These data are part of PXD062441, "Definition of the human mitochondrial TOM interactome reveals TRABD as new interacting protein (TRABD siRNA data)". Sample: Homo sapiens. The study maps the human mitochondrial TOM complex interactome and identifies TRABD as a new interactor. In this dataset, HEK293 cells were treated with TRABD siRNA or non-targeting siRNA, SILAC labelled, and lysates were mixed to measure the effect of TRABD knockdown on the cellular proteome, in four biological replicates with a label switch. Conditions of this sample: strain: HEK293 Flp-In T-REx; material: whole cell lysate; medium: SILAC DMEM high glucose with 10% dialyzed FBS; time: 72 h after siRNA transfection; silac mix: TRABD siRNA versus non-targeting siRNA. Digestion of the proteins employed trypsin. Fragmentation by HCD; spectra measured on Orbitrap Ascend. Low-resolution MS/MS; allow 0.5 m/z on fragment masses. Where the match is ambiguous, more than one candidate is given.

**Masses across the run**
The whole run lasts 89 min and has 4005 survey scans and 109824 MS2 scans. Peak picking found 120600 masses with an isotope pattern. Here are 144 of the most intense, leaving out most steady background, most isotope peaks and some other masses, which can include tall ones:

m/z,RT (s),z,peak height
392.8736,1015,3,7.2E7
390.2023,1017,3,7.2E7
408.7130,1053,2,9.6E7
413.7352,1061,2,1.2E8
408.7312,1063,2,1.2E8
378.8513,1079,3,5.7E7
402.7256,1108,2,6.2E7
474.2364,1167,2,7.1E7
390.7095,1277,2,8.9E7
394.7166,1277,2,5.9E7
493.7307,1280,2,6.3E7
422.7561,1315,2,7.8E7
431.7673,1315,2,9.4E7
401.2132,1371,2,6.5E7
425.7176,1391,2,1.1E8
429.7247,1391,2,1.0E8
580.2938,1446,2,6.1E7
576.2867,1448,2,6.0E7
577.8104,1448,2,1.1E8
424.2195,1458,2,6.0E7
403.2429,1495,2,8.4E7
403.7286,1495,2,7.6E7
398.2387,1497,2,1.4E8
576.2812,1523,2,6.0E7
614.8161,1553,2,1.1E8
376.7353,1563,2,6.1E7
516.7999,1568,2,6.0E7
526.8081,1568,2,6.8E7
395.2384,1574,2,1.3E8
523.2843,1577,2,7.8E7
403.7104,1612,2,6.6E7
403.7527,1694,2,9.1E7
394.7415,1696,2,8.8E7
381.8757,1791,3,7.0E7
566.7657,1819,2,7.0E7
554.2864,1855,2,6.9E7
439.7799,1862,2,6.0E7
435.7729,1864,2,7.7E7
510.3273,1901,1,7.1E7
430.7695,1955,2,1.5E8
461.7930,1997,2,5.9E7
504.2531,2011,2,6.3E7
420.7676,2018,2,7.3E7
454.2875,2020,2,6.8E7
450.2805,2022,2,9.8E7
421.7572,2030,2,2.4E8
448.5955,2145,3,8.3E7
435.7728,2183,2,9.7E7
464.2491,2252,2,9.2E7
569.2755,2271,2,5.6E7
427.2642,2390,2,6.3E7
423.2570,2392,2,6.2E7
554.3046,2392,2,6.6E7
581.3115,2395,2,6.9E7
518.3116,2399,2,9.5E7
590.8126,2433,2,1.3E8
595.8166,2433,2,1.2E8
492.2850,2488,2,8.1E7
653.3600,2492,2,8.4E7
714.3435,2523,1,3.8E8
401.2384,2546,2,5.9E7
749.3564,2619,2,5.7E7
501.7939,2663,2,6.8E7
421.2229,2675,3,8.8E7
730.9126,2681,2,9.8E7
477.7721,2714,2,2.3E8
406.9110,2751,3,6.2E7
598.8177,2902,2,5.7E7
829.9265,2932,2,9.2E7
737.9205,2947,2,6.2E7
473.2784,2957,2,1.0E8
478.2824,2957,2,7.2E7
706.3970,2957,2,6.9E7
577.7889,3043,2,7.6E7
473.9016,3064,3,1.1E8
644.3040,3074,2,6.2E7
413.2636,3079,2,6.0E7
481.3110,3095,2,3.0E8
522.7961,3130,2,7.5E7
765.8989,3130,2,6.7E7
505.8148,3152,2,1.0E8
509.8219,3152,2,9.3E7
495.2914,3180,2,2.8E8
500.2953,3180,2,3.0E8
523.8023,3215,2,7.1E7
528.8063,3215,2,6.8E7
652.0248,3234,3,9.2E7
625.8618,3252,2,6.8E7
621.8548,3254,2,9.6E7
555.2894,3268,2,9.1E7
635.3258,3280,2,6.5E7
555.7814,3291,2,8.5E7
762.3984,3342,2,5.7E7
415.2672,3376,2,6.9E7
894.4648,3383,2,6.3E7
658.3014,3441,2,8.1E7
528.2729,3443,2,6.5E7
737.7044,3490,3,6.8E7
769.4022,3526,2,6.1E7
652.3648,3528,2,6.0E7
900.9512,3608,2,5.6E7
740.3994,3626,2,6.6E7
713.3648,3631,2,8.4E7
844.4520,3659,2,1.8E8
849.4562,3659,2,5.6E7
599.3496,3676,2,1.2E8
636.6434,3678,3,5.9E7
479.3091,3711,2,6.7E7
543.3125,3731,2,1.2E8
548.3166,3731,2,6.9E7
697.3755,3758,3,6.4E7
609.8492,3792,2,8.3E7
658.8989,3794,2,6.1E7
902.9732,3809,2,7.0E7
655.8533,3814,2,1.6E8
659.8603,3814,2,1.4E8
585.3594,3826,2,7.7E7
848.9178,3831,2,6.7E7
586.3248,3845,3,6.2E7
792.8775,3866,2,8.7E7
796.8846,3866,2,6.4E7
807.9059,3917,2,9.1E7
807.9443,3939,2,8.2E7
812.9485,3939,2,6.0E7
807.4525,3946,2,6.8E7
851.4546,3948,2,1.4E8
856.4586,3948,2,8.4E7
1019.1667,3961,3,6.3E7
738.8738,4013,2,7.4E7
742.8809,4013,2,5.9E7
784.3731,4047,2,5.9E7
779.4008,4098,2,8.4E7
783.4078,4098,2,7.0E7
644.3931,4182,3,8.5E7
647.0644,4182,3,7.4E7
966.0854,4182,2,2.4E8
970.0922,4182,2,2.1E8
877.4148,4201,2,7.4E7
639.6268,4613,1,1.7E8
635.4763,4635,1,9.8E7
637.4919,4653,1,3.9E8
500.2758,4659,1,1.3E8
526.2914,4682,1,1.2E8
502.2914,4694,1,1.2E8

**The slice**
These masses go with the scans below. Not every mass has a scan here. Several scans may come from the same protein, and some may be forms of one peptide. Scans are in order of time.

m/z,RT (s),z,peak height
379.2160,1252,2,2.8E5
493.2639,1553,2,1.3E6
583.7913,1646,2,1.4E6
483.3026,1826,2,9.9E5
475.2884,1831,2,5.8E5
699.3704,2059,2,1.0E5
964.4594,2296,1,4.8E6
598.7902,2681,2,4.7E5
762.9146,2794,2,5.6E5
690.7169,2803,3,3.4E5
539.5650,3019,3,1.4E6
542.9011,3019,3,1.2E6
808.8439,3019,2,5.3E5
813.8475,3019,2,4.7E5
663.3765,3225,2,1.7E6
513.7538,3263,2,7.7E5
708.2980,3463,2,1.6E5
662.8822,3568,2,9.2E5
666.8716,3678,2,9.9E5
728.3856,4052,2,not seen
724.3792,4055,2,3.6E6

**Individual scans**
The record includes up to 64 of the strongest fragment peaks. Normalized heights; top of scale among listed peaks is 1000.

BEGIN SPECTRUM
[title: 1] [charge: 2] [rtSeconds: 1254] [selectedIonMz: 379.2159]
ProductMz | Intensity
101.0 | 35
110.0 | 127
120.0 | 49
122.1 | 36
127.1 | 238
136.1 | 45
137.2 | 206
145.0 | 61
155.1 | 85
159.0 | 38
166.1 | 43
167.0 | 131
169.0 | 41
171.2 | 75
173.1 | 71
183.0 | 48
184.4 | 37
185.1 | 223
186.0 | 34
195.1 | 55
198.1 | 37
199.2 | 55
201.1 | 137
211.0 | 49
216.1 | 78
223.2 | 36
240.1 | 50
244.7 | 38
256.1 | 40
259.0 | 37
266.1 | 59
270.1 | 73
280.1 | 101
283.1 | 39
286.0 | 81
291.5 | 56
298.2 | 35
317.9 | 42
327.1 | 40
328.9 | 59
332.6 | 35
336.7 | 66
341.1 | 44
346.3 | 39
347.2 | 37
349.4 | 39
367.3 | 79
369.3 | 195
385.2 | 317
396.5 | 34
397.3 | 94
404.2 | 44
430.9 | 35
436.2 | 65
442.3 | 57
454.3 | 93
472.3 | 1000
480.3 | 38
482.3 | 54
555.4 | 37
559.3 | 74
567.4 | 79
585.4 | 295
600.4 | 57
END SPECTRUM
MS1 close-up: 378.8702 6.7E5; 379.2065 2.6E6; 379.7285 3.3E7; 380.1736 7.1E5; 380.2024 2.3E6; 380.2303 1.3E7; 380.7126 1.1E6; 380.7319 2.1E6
Peptide: VVSMVGR[Label:13C(6)15N(4)] - fairly confident, 85% / anything else - doubtful, 15%
From: DNA polymerase delta catalytic subunit (POLD1, P28340)
Peaks accounted for: 167.0: y1-18 | 171.2: a2 | 185.1: y1 | 199.2: b2 | 280.1: y5(2+) | 286.0: b3 | 341.1: y3 | 454.3: y4-18 | 472.3: y4 | 559.3: y5

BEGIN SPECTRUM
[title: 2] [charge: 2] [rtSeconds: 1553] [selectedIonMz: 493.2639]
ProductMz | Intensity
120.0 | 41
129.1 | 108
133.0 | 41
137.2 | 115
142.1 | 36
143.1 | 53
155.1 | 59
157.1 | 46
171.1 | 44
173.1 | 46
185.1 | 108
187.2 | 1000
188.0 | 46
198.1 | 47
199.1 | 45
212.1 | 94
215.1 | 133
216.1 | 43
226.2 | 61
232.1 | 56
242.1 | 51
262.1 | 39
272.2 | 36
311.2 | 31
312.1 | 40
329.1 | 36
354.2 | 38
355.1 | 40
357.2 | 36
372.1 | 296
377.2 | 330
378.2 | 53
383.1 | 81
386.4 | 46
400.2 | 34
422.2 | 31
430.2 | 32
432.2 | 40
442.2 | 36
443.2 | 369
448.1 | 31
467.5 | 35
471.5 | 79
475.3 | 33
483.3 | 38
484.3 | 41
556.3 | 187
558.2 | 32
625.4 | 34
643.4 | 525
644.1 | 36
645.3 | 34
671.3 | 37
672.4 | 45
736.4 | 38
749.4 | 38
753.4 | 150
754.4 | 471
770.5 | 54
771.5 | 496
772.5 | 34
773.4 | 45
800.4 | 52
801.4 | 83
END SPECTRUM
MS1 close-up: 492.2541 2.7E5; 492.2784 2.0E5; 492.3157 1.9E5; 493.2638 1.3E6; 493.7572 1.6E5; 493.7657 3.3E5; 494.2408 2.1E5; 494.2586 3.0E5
Peptide: TLQSLAC[Carbamidomethyl]GK[Label:13C(6)15N(2)] - confident, 99%
From: Cullin-4B (CUL4B, Q13620) (or a close relative)
Peaks accounted for: 137.2: y1-18 | 155.1: y1 | 187.2: a2 | 212.1: y2 | 215.1: b2 | 354.2: y3-18 | 372.1: y3 | 377.2: y7-18(2+) | 430.2: b4 | 443.2: y4 | 556.3: y5 | 625.4: y6-18 | 643.4: y6 | 753.4: y7-18 | 754.4: y7-17 | 771.5: y7 | 772.5: y7 iso1

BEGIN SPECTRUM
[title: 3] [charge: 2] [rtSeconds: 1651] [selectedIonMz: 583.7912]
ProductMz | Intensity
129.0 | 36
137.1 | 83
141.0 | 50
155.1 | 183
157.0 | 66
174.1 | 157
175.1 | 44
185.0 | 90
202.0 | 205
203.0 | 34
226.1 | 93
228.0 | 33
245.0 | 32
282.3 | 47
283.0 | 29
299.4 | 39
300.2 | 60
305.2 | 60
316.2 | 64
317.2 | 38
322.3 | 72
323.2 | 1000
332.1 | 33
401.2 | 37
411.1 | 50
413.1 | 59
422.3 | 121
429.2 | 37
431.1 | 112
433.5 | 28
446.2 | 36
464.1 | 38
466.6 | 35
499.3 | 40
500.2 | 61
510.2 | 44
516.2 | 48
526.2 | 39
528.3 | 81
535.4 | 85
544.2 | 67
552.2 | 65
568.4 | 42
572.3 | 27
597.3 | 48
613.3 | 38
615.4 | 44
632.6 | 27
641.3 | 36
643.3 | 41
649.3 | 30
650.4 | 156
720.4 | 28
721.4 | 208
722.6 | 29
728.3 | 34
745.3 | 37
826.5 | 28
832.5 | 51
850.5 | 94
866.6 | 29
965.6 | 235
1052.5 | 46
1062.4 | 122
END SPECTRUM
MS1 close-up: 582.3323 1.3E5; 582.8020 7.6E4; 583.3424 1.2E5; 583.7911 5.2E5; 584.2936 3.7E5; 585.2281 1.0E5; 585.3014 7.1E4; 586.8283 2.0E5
Peptide: NSDEADLVPAK[Label:13C(6)15N(2)] - confident, 99%
From: Chromobox protein homolog 1 (CBX1, P83916)
Peaks accounted for: 137.1: y1-18 | 155.1: y1 | 174.1: a2 | 185.0: b2-17 | 202.0: b2 | 226.1: y2 | 300.2: b3-17 | 305.2: y3-18 | 323.2: y3 | 422.3: y4 | 429.2: b4-17 | 446.2: b4 | 500.2: b5-17 | 535.4: y5 | 650.4: y6 | 721.4: y7 | 722.6: y7 iso1 | 728.3: b7-17 | 745.3: b7 | 832.5: y8-18 | 850.5: y8 | 965.6: y9 | 1052.5: y10

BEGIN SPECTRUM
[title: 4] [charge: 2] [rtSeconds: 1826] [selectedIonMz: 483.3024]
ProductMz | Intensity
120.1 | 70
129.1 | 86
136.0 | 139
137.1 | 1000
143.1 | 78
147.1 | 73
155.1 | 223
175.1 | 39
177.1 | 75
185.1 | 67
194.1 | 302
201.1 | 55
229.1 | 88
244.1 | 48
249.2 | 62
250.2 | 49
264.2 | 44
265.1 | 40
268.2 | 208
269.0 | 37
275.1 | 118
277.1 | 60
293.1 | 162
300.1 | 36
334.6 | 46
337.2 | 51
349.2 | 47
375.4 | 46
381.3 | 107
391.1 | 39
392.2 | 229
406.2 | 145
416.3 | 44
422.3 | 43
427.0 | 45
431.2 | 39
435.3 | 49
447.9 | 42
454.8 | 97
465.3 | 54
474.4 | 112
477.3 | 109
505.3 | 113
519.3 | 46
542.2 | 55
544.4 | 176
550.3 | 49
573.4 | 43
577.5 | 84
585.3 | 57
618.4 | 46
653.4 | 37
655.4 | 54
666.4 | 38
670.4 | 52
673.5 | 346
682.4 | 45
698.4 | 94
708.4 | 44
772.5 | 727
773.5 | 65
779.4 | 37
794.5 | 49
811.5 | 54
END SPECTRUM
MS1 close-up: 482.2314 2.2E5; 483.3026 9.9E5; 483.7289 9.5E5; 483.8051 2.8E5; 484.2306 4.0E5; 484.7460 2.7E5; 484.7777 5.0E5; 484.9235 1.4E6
Peptide: GK[Label:13C(6)15N(2)]VEYLLK[Label:13C(6)15N(2)] - confident, 99%
From: Chromobox protein homolog 1 (CBX1, P83916)
Peaks accounted for: 136.0: imm. Y | 137.1: y1-18 | 155.1: y1 | 177.1: b2-17 | 194.1: b2 | 268.2: y2 | 275.1: b3-18 | 293.1: b3 | 381.3: y3 | 422.3: b4 | 454.8: y7(2+) | 474.4: precursor-18(2+) | 544.4: y4 | 585.3: b5 | 655.4: y5-18 | 673.5: y5 | 698.4: b6 | 772.5: y6 | 773.5: y6 iso1 | 794.5: b7-17 | 811.5: b7

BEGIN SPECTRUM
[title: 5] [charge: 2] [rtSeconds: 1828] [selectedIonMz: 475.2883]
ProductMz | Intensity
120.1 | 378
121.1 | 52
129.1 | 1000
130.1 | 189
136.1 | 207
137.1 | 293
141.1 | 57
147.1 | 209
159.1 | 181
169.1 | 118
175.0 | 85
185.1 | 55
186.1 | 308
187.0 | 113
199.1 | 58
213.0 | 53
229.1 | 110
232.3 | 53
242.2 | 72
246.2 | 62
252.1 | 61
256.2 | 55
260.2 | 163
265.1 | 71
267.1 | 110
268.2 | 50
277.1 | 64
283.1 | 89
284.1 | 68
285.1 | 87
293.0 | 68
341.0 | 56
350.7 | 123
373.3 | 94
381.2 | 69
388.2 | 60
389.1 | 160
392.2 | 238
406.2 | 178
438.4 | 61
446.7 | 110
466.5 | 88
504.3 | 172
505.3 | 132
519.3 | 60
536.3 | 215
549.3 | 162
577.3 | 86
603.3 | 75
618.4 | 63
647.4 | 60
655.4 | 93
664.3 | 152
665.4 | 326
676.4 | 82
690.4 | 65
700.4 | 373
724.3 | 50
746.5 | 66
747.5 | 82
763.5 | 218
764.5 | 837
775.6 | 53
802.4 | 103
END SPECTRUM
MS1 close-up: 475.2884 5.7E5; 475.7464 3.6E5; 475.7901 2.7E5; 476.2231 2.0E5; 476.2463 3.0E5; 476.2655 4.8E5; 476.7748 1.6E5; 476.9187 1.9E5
Peptide: GKVEYLLK - confident, 99%
From: Chromobox protein homolog 1 (CBX1, P83916)
Peaks accounted for: 129.1: y1-18 | 136.1: imm. Y | 147.1: y1 | 169.1: b2-17 | 186.1: b2 | 242.2: y2-18 | 260.2: y2 | 267.1: b3-18 | 285.1: b3 | 373.3: y3 | 446.7: y7(2+) | 466.5: precursor-18(2+) | 519.3: y4-17 | 536.3: y4 | 549.3: a5 | 577.3: b5 | 647.4: y5-18 | 665.4: y5 | 690.4: b6 | 764.5: y6

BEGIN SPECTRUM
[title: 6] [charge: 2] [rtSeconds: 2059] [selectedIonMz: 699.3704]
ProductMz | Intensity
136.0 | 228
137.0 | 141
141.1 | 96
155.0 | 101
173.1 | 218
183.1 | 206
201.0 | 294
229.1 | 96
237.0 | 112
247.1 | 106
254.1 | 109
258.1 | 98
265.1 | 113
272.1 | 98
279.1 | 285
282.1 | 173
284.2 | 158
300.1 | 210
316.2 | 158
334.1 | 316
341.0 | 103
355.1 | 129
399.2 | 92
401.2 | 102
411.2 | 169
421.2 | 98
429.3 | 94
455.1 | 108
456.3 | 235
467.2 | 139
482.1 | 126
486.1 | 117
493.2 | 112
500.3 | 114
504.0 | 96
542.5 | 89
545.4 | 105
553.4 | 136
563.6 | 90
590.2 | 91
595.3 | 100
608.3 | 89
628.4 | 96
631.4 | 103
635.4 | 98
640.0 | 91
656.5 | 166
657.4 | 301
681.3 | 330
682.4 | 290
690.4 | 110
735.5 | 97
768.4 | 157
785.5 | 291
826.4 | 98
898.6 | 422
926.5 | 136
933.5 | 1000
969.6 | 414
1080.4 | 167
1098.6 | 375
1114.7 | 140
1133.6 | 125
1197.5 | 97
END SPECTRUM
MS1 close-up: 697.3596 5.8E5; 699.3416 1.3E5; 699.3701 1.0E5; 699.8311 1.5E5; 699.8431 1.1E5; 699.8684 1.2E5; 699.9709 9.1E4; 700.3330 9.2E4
Peptide: EAVEAIQNSTSIK[Label:13C(6)15N(2)] - confident, 99%
From: Cullin-4B (CUL4B, Q13620)
Peaks accounted for: 155.0: y1 | 173.1: a2 | 183.1: b2-18 | 201.0: b2 | 272.1: a3 | 282.1: b3-18 | 300.1: b3 | 401.2: a4 | 411.2: b4-18 | 429.3: b4 | 456.3: y4 | 500.3: b5 | 595.3: b6-18 | 657.4: y6 | 690.4: precursor-18(2+) | 768.4: y7-17 | 785.5: y7 | 898.6: y8 | 969.6: y9 | 1098.6: y10 | 1197.5: y11

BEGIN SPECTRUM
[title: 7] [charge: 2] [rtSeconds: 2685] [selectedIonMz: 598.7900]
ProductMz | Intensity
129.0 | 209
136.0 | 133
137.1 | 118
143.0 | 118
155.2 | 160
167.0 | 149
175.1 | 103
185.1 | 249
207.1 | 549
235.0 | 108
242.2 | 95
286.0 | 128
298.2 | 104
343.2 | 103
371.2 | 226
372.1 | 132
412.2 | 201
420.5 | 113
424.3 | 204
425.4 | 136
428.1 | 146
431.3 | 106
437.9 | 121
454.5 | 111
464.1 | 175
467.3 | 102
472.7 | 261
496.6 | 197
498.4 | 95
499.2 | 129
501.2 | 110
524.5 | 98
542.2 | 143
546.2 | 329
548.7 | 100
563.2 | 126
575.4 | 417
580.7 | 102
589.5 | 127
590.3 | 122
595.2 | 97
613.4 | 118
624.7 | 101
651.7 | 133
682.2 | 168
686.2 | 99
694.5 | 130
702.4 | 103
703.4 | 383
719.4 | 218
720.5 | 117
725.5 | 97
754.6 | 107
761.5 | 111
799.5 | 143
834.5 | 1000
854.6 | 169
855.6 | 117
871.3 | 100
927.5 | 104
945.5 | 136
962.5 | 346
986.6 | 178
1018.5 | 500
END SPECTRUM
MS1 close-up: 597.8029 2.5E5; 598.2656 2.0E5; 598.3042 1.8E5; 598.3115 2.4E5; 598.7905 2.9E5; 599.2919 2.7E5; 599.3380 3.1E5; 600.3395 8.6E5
Peptide: SFQMQYNLR[Label:13C(6)15N(4)] - confident, 99%
From: Aspartate--tRNA ligase, mitochondrial (DARS2, Q6PI48)
Peaks accounted for: 136.0: imm. Y | 185.1: y1 | 207.1: a2 | 235.0: b2 | 298.2: y2 | 412.2: y3 | 575.4: y4 | 703.4: y5 | 834.5: y6 | 945.5: y7-17 | 962.5: y7

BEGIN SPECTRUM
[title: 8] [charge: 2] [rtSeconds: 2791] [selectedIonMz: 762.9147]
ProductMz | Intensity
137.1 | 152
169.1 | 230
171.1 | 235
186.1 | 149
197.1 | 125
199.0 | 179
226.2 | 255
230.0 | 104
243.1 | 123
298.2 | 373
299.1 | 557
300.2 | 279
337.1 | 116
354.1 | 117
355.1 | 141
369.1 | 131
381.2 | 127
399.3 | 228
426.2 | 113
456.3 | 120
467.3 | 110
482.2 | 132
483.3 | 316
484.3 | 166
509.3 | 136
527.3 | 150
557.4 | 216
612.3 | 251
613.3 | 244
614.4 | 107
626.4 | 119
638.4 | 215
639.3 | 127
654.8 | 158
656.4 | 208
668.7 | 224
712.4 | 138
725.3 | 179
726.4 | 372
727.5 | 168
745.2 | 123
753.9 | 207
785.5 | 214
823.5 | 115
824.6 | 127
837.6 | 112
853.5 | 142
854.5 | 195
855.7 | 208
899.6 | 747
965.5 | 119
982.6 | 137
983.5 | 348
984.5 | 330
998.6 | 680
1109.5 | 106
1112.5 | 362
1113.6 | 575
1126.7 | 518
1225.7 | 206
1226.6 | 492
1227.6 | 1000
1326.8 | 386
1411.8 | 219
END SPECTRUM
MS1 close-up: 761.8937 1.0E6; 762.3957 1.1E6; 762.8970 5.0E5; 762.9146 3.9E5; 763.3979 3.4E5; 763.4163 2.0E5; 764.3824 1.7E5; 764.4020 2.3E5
Peptide: TPVTQVNEVTGTLR[Label:13C(6)15N(4)] - confident, 99%
From: Large ribosomal subunit protein mL49 (MRPL49, Q13405)
Peaks accounted for: 171.1: a2 | 199.0: b2 | 298.2: b3 or y2 | 381.2: b4-18 | 399.3: y3 or b4 | 456.3: y4 | 509.3: b5-18 | 527.3: b5 | 557.4: y5 | 626.4: b6 | 638.4: y6-18 | 656.4: y6 | 712.4: y13(2+) or a7 | 753.9: precursor-18(2+) | 785.5: y7 | 899.6: y8 | 998.6: y9 | 1109.5: b11-17 or y10-17 | 1126.7: y10 | 1227.6: y11 | 1326.8: y12

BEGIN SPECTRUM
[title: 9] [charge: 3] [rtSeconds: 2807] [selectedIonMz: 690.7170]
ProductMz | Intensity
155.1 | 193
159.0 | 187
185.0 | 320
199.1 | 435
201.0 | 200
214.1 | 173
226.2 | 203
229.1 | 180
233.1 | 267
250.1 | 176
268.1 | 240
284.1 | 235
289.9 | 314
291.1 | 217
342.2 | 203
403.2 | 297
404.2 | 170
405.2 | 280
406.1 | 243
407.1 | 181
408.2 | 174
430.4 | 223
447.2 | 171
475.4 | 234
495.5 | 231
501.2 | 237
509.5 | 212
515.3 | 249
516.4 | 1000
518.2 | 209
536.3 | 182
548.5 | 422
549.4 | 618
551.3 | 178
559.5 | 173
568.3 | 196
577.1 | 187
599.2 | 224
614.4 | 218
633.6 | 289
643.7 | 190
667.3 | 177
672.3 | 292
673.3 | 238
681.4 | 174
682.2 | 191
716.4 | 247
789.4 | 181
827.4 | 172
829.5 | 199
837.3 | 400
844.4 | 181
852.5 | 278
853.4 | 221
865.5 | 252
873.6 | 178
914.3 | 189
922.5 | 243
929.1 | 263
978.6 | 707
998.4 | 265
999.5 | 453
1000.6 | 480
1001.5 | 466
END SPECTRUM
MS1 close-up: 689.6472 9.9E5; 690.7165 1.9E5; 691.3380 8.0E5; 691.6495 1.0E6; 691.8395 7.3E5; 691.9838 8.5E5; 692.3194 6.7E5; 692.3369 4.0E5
Peptide: LLNGPGDVETGTSITVPQK[Label:13C(6)15N(2)]K[Label:13C(6)15N(2)] - confident, 99%
From: Putative divalent cation/proton antiporter TMEM165 (TMEM165, Q9HC07)
Peaks accounted for: 155.1: y1 | 199.1: a2 | 495.5: b5 | 509.5: y9(2+) | 516.4: y4 | 667.3: b7 | 716.4: y6 | 829.5: y7 | 837.3: y16(2+) | 865.5: y17(2+) | 922.5: y18(2+)

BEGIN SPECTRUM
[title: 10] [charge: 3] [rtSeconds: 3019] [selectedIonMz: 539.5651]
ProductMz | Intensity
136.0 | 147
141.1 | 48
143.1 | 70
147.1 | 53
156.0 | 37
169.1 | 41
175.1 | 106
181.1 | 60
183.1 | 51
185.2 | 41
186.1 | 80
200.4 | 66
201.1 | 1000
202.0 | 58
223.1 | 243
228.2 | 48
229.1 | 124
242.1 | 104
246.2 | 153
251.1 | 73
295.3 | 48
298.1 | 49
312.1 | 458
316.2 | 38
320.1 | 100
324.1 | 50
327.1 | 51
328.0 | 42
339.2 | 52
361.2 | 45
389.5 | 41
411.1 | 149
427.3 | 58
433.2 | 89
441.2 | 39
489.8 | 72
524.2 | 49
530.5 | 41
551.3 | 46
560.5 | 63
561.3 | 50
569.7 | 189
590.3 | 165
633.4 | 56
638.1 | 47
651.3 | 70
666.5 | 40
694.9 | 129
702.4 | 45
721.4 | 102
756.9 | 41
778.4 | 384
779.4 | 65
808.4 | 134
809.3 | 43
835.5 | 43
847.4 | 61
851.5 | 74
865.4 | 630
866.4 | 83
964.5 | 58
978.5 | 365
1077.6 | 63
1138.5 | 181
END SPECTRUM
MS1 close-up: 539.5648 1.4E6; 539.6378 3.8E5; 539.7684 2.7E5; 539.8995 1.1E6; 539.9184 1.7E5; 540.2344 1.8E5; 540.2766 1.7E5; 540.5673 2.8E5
Peptide: DLSYC[Carbamidomethyl]LSGMYDHR - confident, 99%
From: Heterogeneous nuclear ribonucleoprotein F (HNRNPF, P52597)
Peaks accounted for: 136.0: imm. Y | 175.1: y1 | 201.1: a2 | 229.1: b2 | 298.1: b3-18 | 312.1: y2 | 316.2: b3 | 320.1: b5(2+) | 361.2: y5(2+) | 411.1: b7-18(2+) | 427.3: y3 | 433.2: y7(2+) | 489.8: y8(2+) | 569.7: y9(2+) | 590.3: y4 | 651.3: y10(2+) | 694.9: y11(2+) | 721.4: y5 | 778.4: y6 | 779.4: y6 iso1 | 847.4: y7-18 | 865.4: y7 | 866.4: y7 iso1 | 978.5: y8 | 1138.5: y9

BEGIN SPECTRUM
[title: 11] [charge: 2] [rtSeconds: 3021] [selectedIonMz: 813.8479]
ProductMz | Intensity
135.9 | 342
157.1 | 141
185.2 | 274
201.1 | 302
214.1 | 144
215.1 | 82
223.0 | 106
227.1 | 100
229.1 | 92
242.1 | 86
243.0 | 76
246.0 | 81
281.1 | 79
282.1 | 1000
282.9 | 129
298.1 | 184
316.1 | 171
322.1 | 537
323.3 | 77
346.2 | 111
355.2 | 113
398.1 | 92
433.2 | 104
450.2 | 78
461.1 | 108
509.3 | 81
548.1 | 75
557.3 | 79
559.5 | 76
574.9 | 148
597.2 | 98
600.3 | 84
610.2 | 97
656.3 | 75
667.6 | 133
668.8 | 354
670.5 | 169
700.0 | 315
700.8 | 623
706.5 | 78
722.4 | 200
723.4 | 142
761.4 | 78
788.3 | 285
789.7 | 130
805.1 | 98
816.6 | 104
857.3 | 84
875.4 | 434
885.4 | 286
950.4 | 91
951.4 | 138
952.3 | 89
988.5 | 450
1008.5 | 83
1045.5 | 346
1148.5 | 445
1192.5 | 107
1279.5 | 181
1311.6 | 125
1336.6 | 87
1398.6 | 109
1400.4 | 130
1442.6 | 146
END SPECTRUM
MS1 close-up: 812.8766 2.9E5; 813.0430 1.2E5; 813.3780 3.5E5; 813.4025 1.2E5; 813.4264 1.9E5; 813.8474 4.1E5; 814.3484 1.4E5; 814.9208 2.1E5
Compared with scan 10, this peptide measures about 10.01 Da heavier. Recurring here: that scan's b2 and b3. Moved by the same mass: that scan's y1 to 185.2, y2 to 322.1, y4 to 600.3, y6 to 788.3, y7 to 875.4.
Peptide: DLSYC[Carbamidomethyl]LSGMYDHR[Label:13C(6)15N(4)] - confident, 99%
From: Heterogeneous nuclear ribonucleoprotein F (HNRNPF, P52597)
Peaks accounted for: 135.9: imm. Y | 185.2: y1 | 201.1: a2 | 229.1: b2 | 298.1: b3-18 | 316.1: b3 | 322.1: y2 | 461.1: b4-18 | 574.9: y9(2+) | 600.3: y4 | 656.3: y10(2+) | 700.0: y11(2+) | 788.3: y6 | 805.1: precursor-18(2+) | 857.3: y7-18 | 875.4: y7 | 988.5: y8 | 1148.5: y9 | 1311.6: y10 | 1398.6: y11 | 1442.6: b12

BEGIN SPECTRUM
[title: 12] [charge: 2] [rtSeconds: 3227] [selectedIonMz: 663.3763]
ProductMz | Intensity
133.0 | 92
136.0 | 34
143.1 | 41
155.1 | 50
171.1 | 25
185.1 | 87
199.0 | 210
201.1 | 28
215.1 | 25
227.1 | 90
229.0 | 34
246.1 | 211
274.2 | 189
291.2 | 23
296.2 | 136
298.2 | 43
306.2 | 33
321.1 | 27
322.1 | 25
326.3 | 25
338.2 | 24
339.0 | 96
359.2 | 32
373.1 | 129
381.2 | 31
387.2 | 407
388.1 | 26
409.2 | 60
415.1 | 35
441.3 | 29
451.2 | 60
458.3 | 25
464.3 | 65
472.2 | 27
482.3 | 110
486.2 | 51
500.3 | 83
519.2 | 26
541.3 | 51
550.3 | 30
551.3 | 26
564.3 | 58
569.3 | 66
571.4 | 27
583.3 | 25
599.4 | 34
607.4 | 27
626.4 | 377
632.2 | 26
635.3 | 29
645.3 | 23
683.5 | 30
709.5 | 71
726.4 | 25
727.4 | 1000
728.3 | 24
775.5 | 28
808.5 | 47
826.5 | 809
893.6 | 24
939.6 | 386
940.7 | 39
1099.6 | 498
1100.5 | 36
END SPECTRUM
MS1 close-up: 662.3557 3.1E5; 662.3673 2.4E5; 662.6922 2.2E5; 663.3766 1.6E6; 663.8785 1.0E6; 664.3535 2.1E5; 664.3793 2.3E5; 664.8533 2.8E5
Peptide: LIC[Carbamidomethyl]LVTGSPSIR[Label:13C(6)15N(4)] - confident, 99%
From: Aspartate--tRNA ligase, mitochondrial (DARS2, Q6PI48)
Peaks accounted for: 185.1: y1 | 227.1: b2 | 298.2: y2 | 359.2: a3 | 387.2: b3 | 388.1: b3 iso1 | 464.3: y4-18 | 482.3: y4 or b4-18 | 500.3: b4 | 550.3: y10(2+) | 569.3: y5 | 571.4: a5 | 599.4: b5 | 626.4: y6 | 709.5: y7-18 | 727.4: y7 | 728.3: y7 iso1 | 808.5: y8-18 | 826.5: y8 | 939.6: y9 | 940.7: y9 iso1 | 1099.6: y10 | 1100.5: y10 iso1

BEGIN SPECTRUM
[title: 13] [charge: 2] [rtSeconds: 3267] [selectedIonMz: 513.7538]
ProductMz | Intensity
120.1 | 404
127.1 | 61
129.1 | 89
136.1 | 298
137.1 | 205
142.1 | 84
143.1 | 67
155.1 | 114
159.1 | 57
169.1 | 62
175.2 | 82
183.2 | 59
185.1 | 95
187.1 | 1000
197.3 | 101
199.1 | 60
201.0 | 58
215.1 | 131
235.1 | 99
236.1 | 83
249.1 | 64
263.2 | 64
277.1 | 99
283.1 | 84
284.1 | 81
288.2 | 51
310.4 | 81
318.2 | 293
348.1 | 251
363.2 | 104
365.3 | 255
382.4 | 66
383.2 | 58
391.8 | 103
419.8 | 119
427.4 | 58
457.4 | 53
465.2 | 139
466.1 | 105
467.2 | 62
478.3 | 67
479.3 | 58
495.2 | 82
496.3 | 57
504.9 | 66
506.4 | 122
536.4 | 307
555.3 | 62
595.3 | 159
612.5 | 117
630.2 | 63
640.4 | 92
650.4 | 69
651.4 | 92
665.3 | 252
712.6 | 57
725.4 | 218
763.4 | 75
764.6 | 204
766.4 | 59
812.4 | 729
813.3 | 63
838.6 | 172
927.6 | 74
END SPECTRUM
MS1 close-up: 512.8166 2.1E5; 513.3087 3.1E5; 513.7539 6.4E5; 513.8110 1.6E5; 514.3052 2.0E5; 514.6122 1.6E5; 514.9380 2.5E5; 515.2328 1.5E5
Peptide: DVFEAFYK[Label:13C(6)15N(2)] - confident, 99%
From: Cullin-4B (CUL4B, Q13620) (or a close relative)
Peaks accounted for: 120.1: imm. F | 136.1: imm. Y | 155.1: y1 | 187.1: a2 | 215.1: b2 | 318.2: y2 | 465.2: y3 | 504.9: precursor-18(2+) | 536.4: y4 | 665.3: y5 | 812.4: y6 | 813.3: y6 iso1

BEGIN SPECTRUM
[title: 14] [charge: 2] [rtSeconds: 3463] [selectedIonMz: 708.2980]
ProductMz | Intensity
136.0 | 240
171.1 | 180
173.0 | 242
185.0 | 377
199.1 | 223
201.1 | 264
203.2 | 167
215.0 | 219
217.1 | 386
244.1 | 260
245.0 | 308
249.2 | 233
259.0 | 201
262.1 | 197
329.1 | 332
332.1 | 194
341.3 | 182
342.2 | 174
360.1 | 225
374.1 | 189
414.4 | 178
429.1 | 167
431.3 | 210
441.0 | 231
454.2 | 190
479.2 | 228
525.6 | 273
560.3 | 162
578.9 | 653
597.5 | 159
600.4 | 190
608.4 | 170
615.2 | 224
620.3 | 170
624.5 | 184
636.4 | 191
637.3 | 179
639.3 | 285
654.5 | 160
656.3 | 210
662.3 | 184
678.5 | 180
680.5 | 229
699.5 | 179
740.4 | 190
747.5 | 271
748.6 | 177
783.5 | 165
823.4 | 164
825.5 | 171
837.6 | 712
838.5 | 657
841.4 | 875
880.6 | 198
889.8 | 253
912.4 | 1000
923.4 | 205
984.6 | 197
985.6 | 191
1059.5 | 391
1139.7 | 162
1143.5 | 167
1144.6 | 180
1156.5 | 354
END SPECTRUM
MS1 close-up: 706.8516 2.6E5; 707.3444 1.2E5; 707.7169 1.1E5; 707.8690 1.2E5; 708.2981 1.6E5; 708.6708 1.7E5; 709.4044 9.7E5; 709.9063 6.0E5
Peptide: GSDPFASDC[Carbamidomethyl]FFR[Label:13C(6)15N(4)] - confident, 99%
From: Epidermal growth factor receptor substrate 15 (EPS15, P42566)
Peaks accounted for: 185.0: y1 | 329.1: a4 | 332.1: y2 | 479.2: y3 | 578.9: y9(2+) | 636.4: y10(2+) | 639.3: y4 | 662.3: b7 | 699.5: precursor-18(2+) | 841.4: y6 | 912.4: y7 | 1059.5: y8 | 1156.5: y9

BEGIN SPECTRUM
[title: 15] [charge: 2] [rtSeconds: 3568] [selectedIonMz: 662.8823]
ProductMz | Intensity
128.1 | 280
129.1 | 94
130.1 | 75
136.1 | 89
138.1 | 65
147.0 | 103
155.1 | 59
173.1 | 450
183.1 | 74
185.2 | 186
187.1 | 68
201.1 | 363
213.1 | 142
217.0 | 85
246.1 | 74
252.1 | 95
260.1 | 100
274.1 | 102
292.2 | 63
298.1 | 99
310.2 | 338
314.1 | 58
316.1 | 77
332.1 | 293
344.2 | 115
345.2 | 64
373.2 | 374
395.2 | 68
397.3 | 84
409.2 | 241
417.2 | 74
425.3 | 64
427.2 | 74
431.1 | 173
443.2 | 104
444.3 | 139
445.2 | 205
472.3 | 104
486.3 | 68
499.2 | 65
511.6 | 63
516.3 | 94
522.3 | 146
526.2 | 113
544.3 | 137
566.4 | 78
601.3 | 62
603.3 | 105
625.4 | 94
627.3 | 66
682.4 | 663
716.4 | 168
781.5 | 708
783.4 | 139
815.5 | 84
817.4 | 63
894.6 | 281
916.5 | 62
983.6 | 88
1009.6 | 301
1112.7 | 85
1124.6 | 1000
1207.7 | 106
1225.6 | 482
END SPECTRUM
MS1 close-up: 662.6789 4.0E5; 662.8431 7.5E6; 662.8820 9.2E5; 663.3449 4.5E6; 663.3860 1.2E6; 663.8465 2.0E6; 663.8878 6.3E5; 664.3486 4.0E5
Peptide: VLETVGVFEVPK[Label:13C(6)15N(2)] - fairly confident, 85% / anything else - doubtful, 15%
From: Polymerase delta-interacting protein 2 (POLDIP2, Q9Y2S7)
Peaks accounted for: 138.1: y1-17 | 155.1: y1 | 185.2: a2 | 213.1: b2 | 252.1: y2 | 314.1: a3 | 425.3: b4-18 | 443.2: b4 | 627.3: y5 | 783.4: y7 | 817.4: a8 | 983.6: y9 | 1112.7: y10 | 1207.7: y11-18 | 1225.6: y11

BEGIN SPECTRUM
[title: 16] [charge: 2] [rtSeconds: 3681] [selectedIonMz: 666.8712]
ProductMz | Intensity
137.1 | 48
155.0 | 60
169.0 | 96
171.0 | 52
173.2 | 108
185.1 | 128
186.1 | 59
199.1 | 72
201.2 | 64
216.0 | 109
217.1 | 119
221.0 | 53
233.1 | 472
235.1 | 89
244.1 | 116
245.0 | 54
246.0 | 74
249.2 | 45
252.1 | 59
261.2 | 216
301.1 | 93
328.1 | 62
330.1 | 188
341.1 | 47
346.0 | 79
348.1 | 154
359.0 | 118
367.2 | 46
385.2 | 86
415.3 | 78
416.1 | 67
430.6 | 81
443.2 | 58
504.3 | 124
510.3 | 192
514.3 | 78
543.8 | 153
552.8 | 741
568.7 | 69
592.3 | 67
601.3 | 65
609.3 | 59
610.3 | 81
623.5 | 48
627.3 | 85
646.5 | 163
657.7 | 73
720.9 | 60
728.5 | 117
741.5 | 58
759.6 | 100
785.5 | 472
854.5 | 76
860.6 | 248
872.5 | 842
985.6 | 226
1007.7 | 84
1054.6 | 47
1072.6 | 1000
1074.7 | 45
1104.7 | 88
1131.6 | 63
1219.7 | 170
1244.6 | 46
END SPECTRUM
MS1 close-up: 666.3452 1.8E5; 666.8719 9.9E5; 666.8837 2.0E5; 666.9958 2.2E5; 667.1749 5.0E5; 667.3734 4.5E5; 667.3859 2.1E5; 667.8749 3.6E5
Peptide: IFSLSGTLETVR[Label:13C(6)15N(4)] - confident, 99%
From: Polymerase delta-interacting protein 2 (POLDIP2, Q9Y2S7)
Peaks accounted for: 185.1: y1 | 233.1: a2 | 261.2: b2 | 330.1: b3-18 | 348.1: b3 | 367.2: y3-18 | 385.2: y3 | 443.2: b4-18 | 514.3: y4 | 601.3: y11-18(2+) | 610.3: y11(2+) or y5-17 | 627.3: y5 | 728.5: y6 | 785.5: y7 | 854.5: y8-18 | 872.5: y8 | 985.6: y9 | 1054.6: y10-18 | 1072.6: y10 | 1131.6: b11-17 | 1219.7: y11

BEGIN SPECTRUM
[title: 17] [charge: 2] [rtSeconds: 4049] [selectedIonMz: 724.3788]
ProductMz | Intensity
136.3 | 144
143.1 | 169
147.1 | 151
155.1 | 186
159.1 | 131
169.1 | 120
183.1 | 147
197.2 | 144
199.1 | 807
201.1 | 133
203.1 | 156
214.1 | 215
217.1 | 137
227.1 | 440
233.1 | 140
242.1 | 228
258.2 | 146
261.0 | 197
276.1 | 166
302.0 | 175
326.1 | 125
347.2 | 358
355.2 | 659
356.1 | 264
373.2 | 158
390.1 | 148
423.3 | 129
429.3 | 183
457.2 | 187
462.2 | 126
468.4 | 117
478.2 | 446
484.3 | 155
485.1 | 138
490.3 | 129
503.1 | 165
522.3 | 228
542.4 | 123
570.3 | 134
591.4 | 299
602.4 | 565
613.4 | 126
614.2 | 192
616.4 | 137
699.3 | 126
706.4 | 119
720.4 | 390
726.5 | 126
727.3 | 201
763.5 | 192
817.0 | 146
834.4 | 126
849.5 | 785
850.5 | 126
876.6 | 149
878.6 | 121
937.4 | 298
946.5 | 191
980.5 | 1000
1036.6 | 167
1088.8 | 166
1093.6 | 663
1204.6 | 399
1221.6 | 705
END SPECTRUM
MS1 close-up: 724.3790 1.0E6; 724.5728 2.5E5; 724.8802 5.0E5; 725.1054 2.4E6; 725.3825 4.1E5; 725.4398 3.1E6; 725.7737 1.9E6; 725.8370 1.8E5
Peptide: LIQLMEEIMAEK - confident, 99%
From: Probable ATP-dependent RNA helicase DDX17 (DDX17, Q92841)
Peaks accounted for: 147.1: y1 | 199.1: a2 | 227.1: b2 | 258.2: y2-18 | 276.1: y2 | 347.2: y3 | 355.2: b3 | 468.4: b4 | 478.2: y4 | 591.4: y5 | 602.4: y10-18(2+) | 720.4: y6 | 849.5: y7 | 850.5: y7 iso1 | 980.5: y8 | 1093.6: y9 | 1204.6: y10-17 | 1221.6: y10

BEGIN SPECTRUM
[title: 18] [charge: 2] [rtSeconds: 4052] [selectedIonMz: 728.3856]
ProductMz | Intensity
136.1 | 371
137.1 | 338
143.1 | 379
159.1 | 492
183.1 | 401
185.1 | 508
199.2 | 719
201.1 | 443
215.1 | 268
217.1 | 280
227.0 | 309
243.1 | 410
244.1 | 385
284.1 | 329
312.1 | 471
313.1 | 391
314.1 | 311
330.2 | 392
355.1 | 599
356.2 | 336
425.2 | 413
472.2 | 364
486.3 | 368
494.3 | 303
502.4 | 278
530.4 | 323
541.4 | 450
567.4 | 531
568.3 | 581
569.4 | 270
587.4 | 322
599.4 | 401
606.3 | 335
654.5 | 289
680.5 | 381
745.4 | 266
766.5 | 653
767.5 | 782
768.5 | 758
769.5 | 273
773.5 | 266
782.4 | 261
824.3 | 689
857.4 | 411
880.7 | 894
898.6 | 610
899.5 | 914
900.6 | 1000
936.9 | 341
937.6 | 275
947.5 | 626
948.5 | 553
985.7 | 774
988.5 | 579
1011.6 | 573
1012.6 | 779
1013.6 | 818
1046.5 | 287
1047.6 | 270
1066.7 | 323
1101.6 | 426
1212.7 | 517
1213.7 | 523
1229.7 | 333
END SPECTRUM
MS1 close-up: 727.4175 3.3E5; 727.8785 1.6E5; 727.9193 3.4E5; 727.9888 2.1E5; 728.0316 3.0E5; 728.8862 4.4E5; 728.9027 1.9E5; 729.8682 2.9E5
Compared with scan 17, the neutral mass is about 8.01 Da heavier. The peaks in common include that scan's b2. Shifted by that mass: scan 17's y2 to 284.1, y4 to 486.3, y8 to 988.5, y10 to 1229.7.
Peptide: LIQLMEEIMAEK[Label:13C(6)15N(2)] - confident, 99%
From: Probable ATP-dependent RNA helicase DDX17 (DDX17, Q92841)
Peaks accounted for: 199.2: a2 | 227.0: b2 | 284.1: y2 | 355.1: y3 or b3 | 486.3: y4 | 599.4: b5 or y5 | 857.4: y7 or b7 | 988.5: y8 | 1101.6: y9 or b9 | 1229.7: y10

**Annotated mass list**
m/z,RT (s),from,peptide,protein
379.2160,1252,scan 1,VVSMVGR[Label:13C(6)15N(4)],POLD1
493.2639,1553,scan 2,TLQSLAC[Carbamidomethyl]GK[Label:13C(6)15N(2)],CUL4B (or a close relative)
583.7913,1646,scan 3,NSDEADLVPAK[Label:13C(6)15N(2)],CBX1
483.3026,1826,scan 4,GK[Label:13C(6)15N(2)]VEYLLK[Label:13C(6)15N(2)],CBX1
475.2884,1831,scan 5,GKVEYLLK,CBX1
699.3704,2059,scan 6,EAVEAIQNSTSIK[Label:13C(6)15N(2)],CUL4B
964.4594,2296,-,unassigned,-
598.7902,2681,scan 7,SFQMQYNLR[Label:13C(6)15N(4)],DARS2
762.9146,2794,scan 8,TPVTQVNEVTGTLR[Label:13C(6)15N(4)],MRPL49
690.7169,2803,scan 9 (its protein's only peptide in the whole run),LLNGPGDVETGTSITVPQK[Label:13C(6)15N(2)]K[Label:13C(6)15N(2)],TMEM165 (rests on one peptide)
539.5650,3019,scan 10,DLSYC[Carbamidomethyl]LSGMYDHR,HNRNPF
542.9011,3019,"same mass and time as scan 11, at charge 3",DLSYC[Carbamidomethyl]LSGMYDHR[Label:13C(6)15N(4)],HNRNPF
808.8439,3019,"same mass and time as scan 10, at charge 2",DLSYC[Carbamidomethyl]LSGMYDHR,HNRNPF
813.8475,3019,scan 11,DLSYC[Carbamidomethyl]LSGMYDHR[Label:13C(6)15N(4)],HNRNPF
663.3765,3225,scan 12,LIC[Carbamidomethyl]LVTGSPSIR[Label:13C(6)15N(4)],DARS2
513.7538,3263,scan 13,DVFEAFYK[Label:13C(6)15N(2)],CUL4B (or a close relative)
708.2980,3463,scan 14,GSDPFASDC[Carbamidomethyl]FFR[Label:13C(6)15N(4)],EPS15
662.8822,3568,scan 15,VLETVGVFEVPK[Label:13C(6)15N(2)],POLDIP2
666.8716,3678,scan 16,IFSLSGTLETVR[Label:13C(6)15N(4)],POLDIP2
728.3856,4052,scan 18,LIQLMEEIMAEK[Label:13C(6)15N(2)],DDX17
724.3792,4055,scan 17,LIQLMEEIMAEK,DDX17

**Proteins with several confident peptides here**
- Scans 2, 6 and 13: 3 peptides of Cullin-4B (CUL4B, Q13620). These scans cover residues 222-234, 601-608 and 781-789 of its 913 residues. 2 of the peptides could also come from a close relative.
- Scans 3, 4 and 5: 2 peptides of Chromobox protein homolog 1 (CBX1, P83916). These scans cover residues 34-41 and 140-150 of its 185 residues.
- Scans 7 and 12: 2 peptides of Aspartate--tRNA ligase, mitochondrial (DARS2, Q6PI48). These scans cover residues 180-188 and 588-599 of its 645 residues.
- Scans 15 and 16: 2 peptides of Polymerase delta-interacting protein 2 (POLDIP2, Q9Y2S7). These scans cover residues 61-72 and 286-297 of its 368 residues.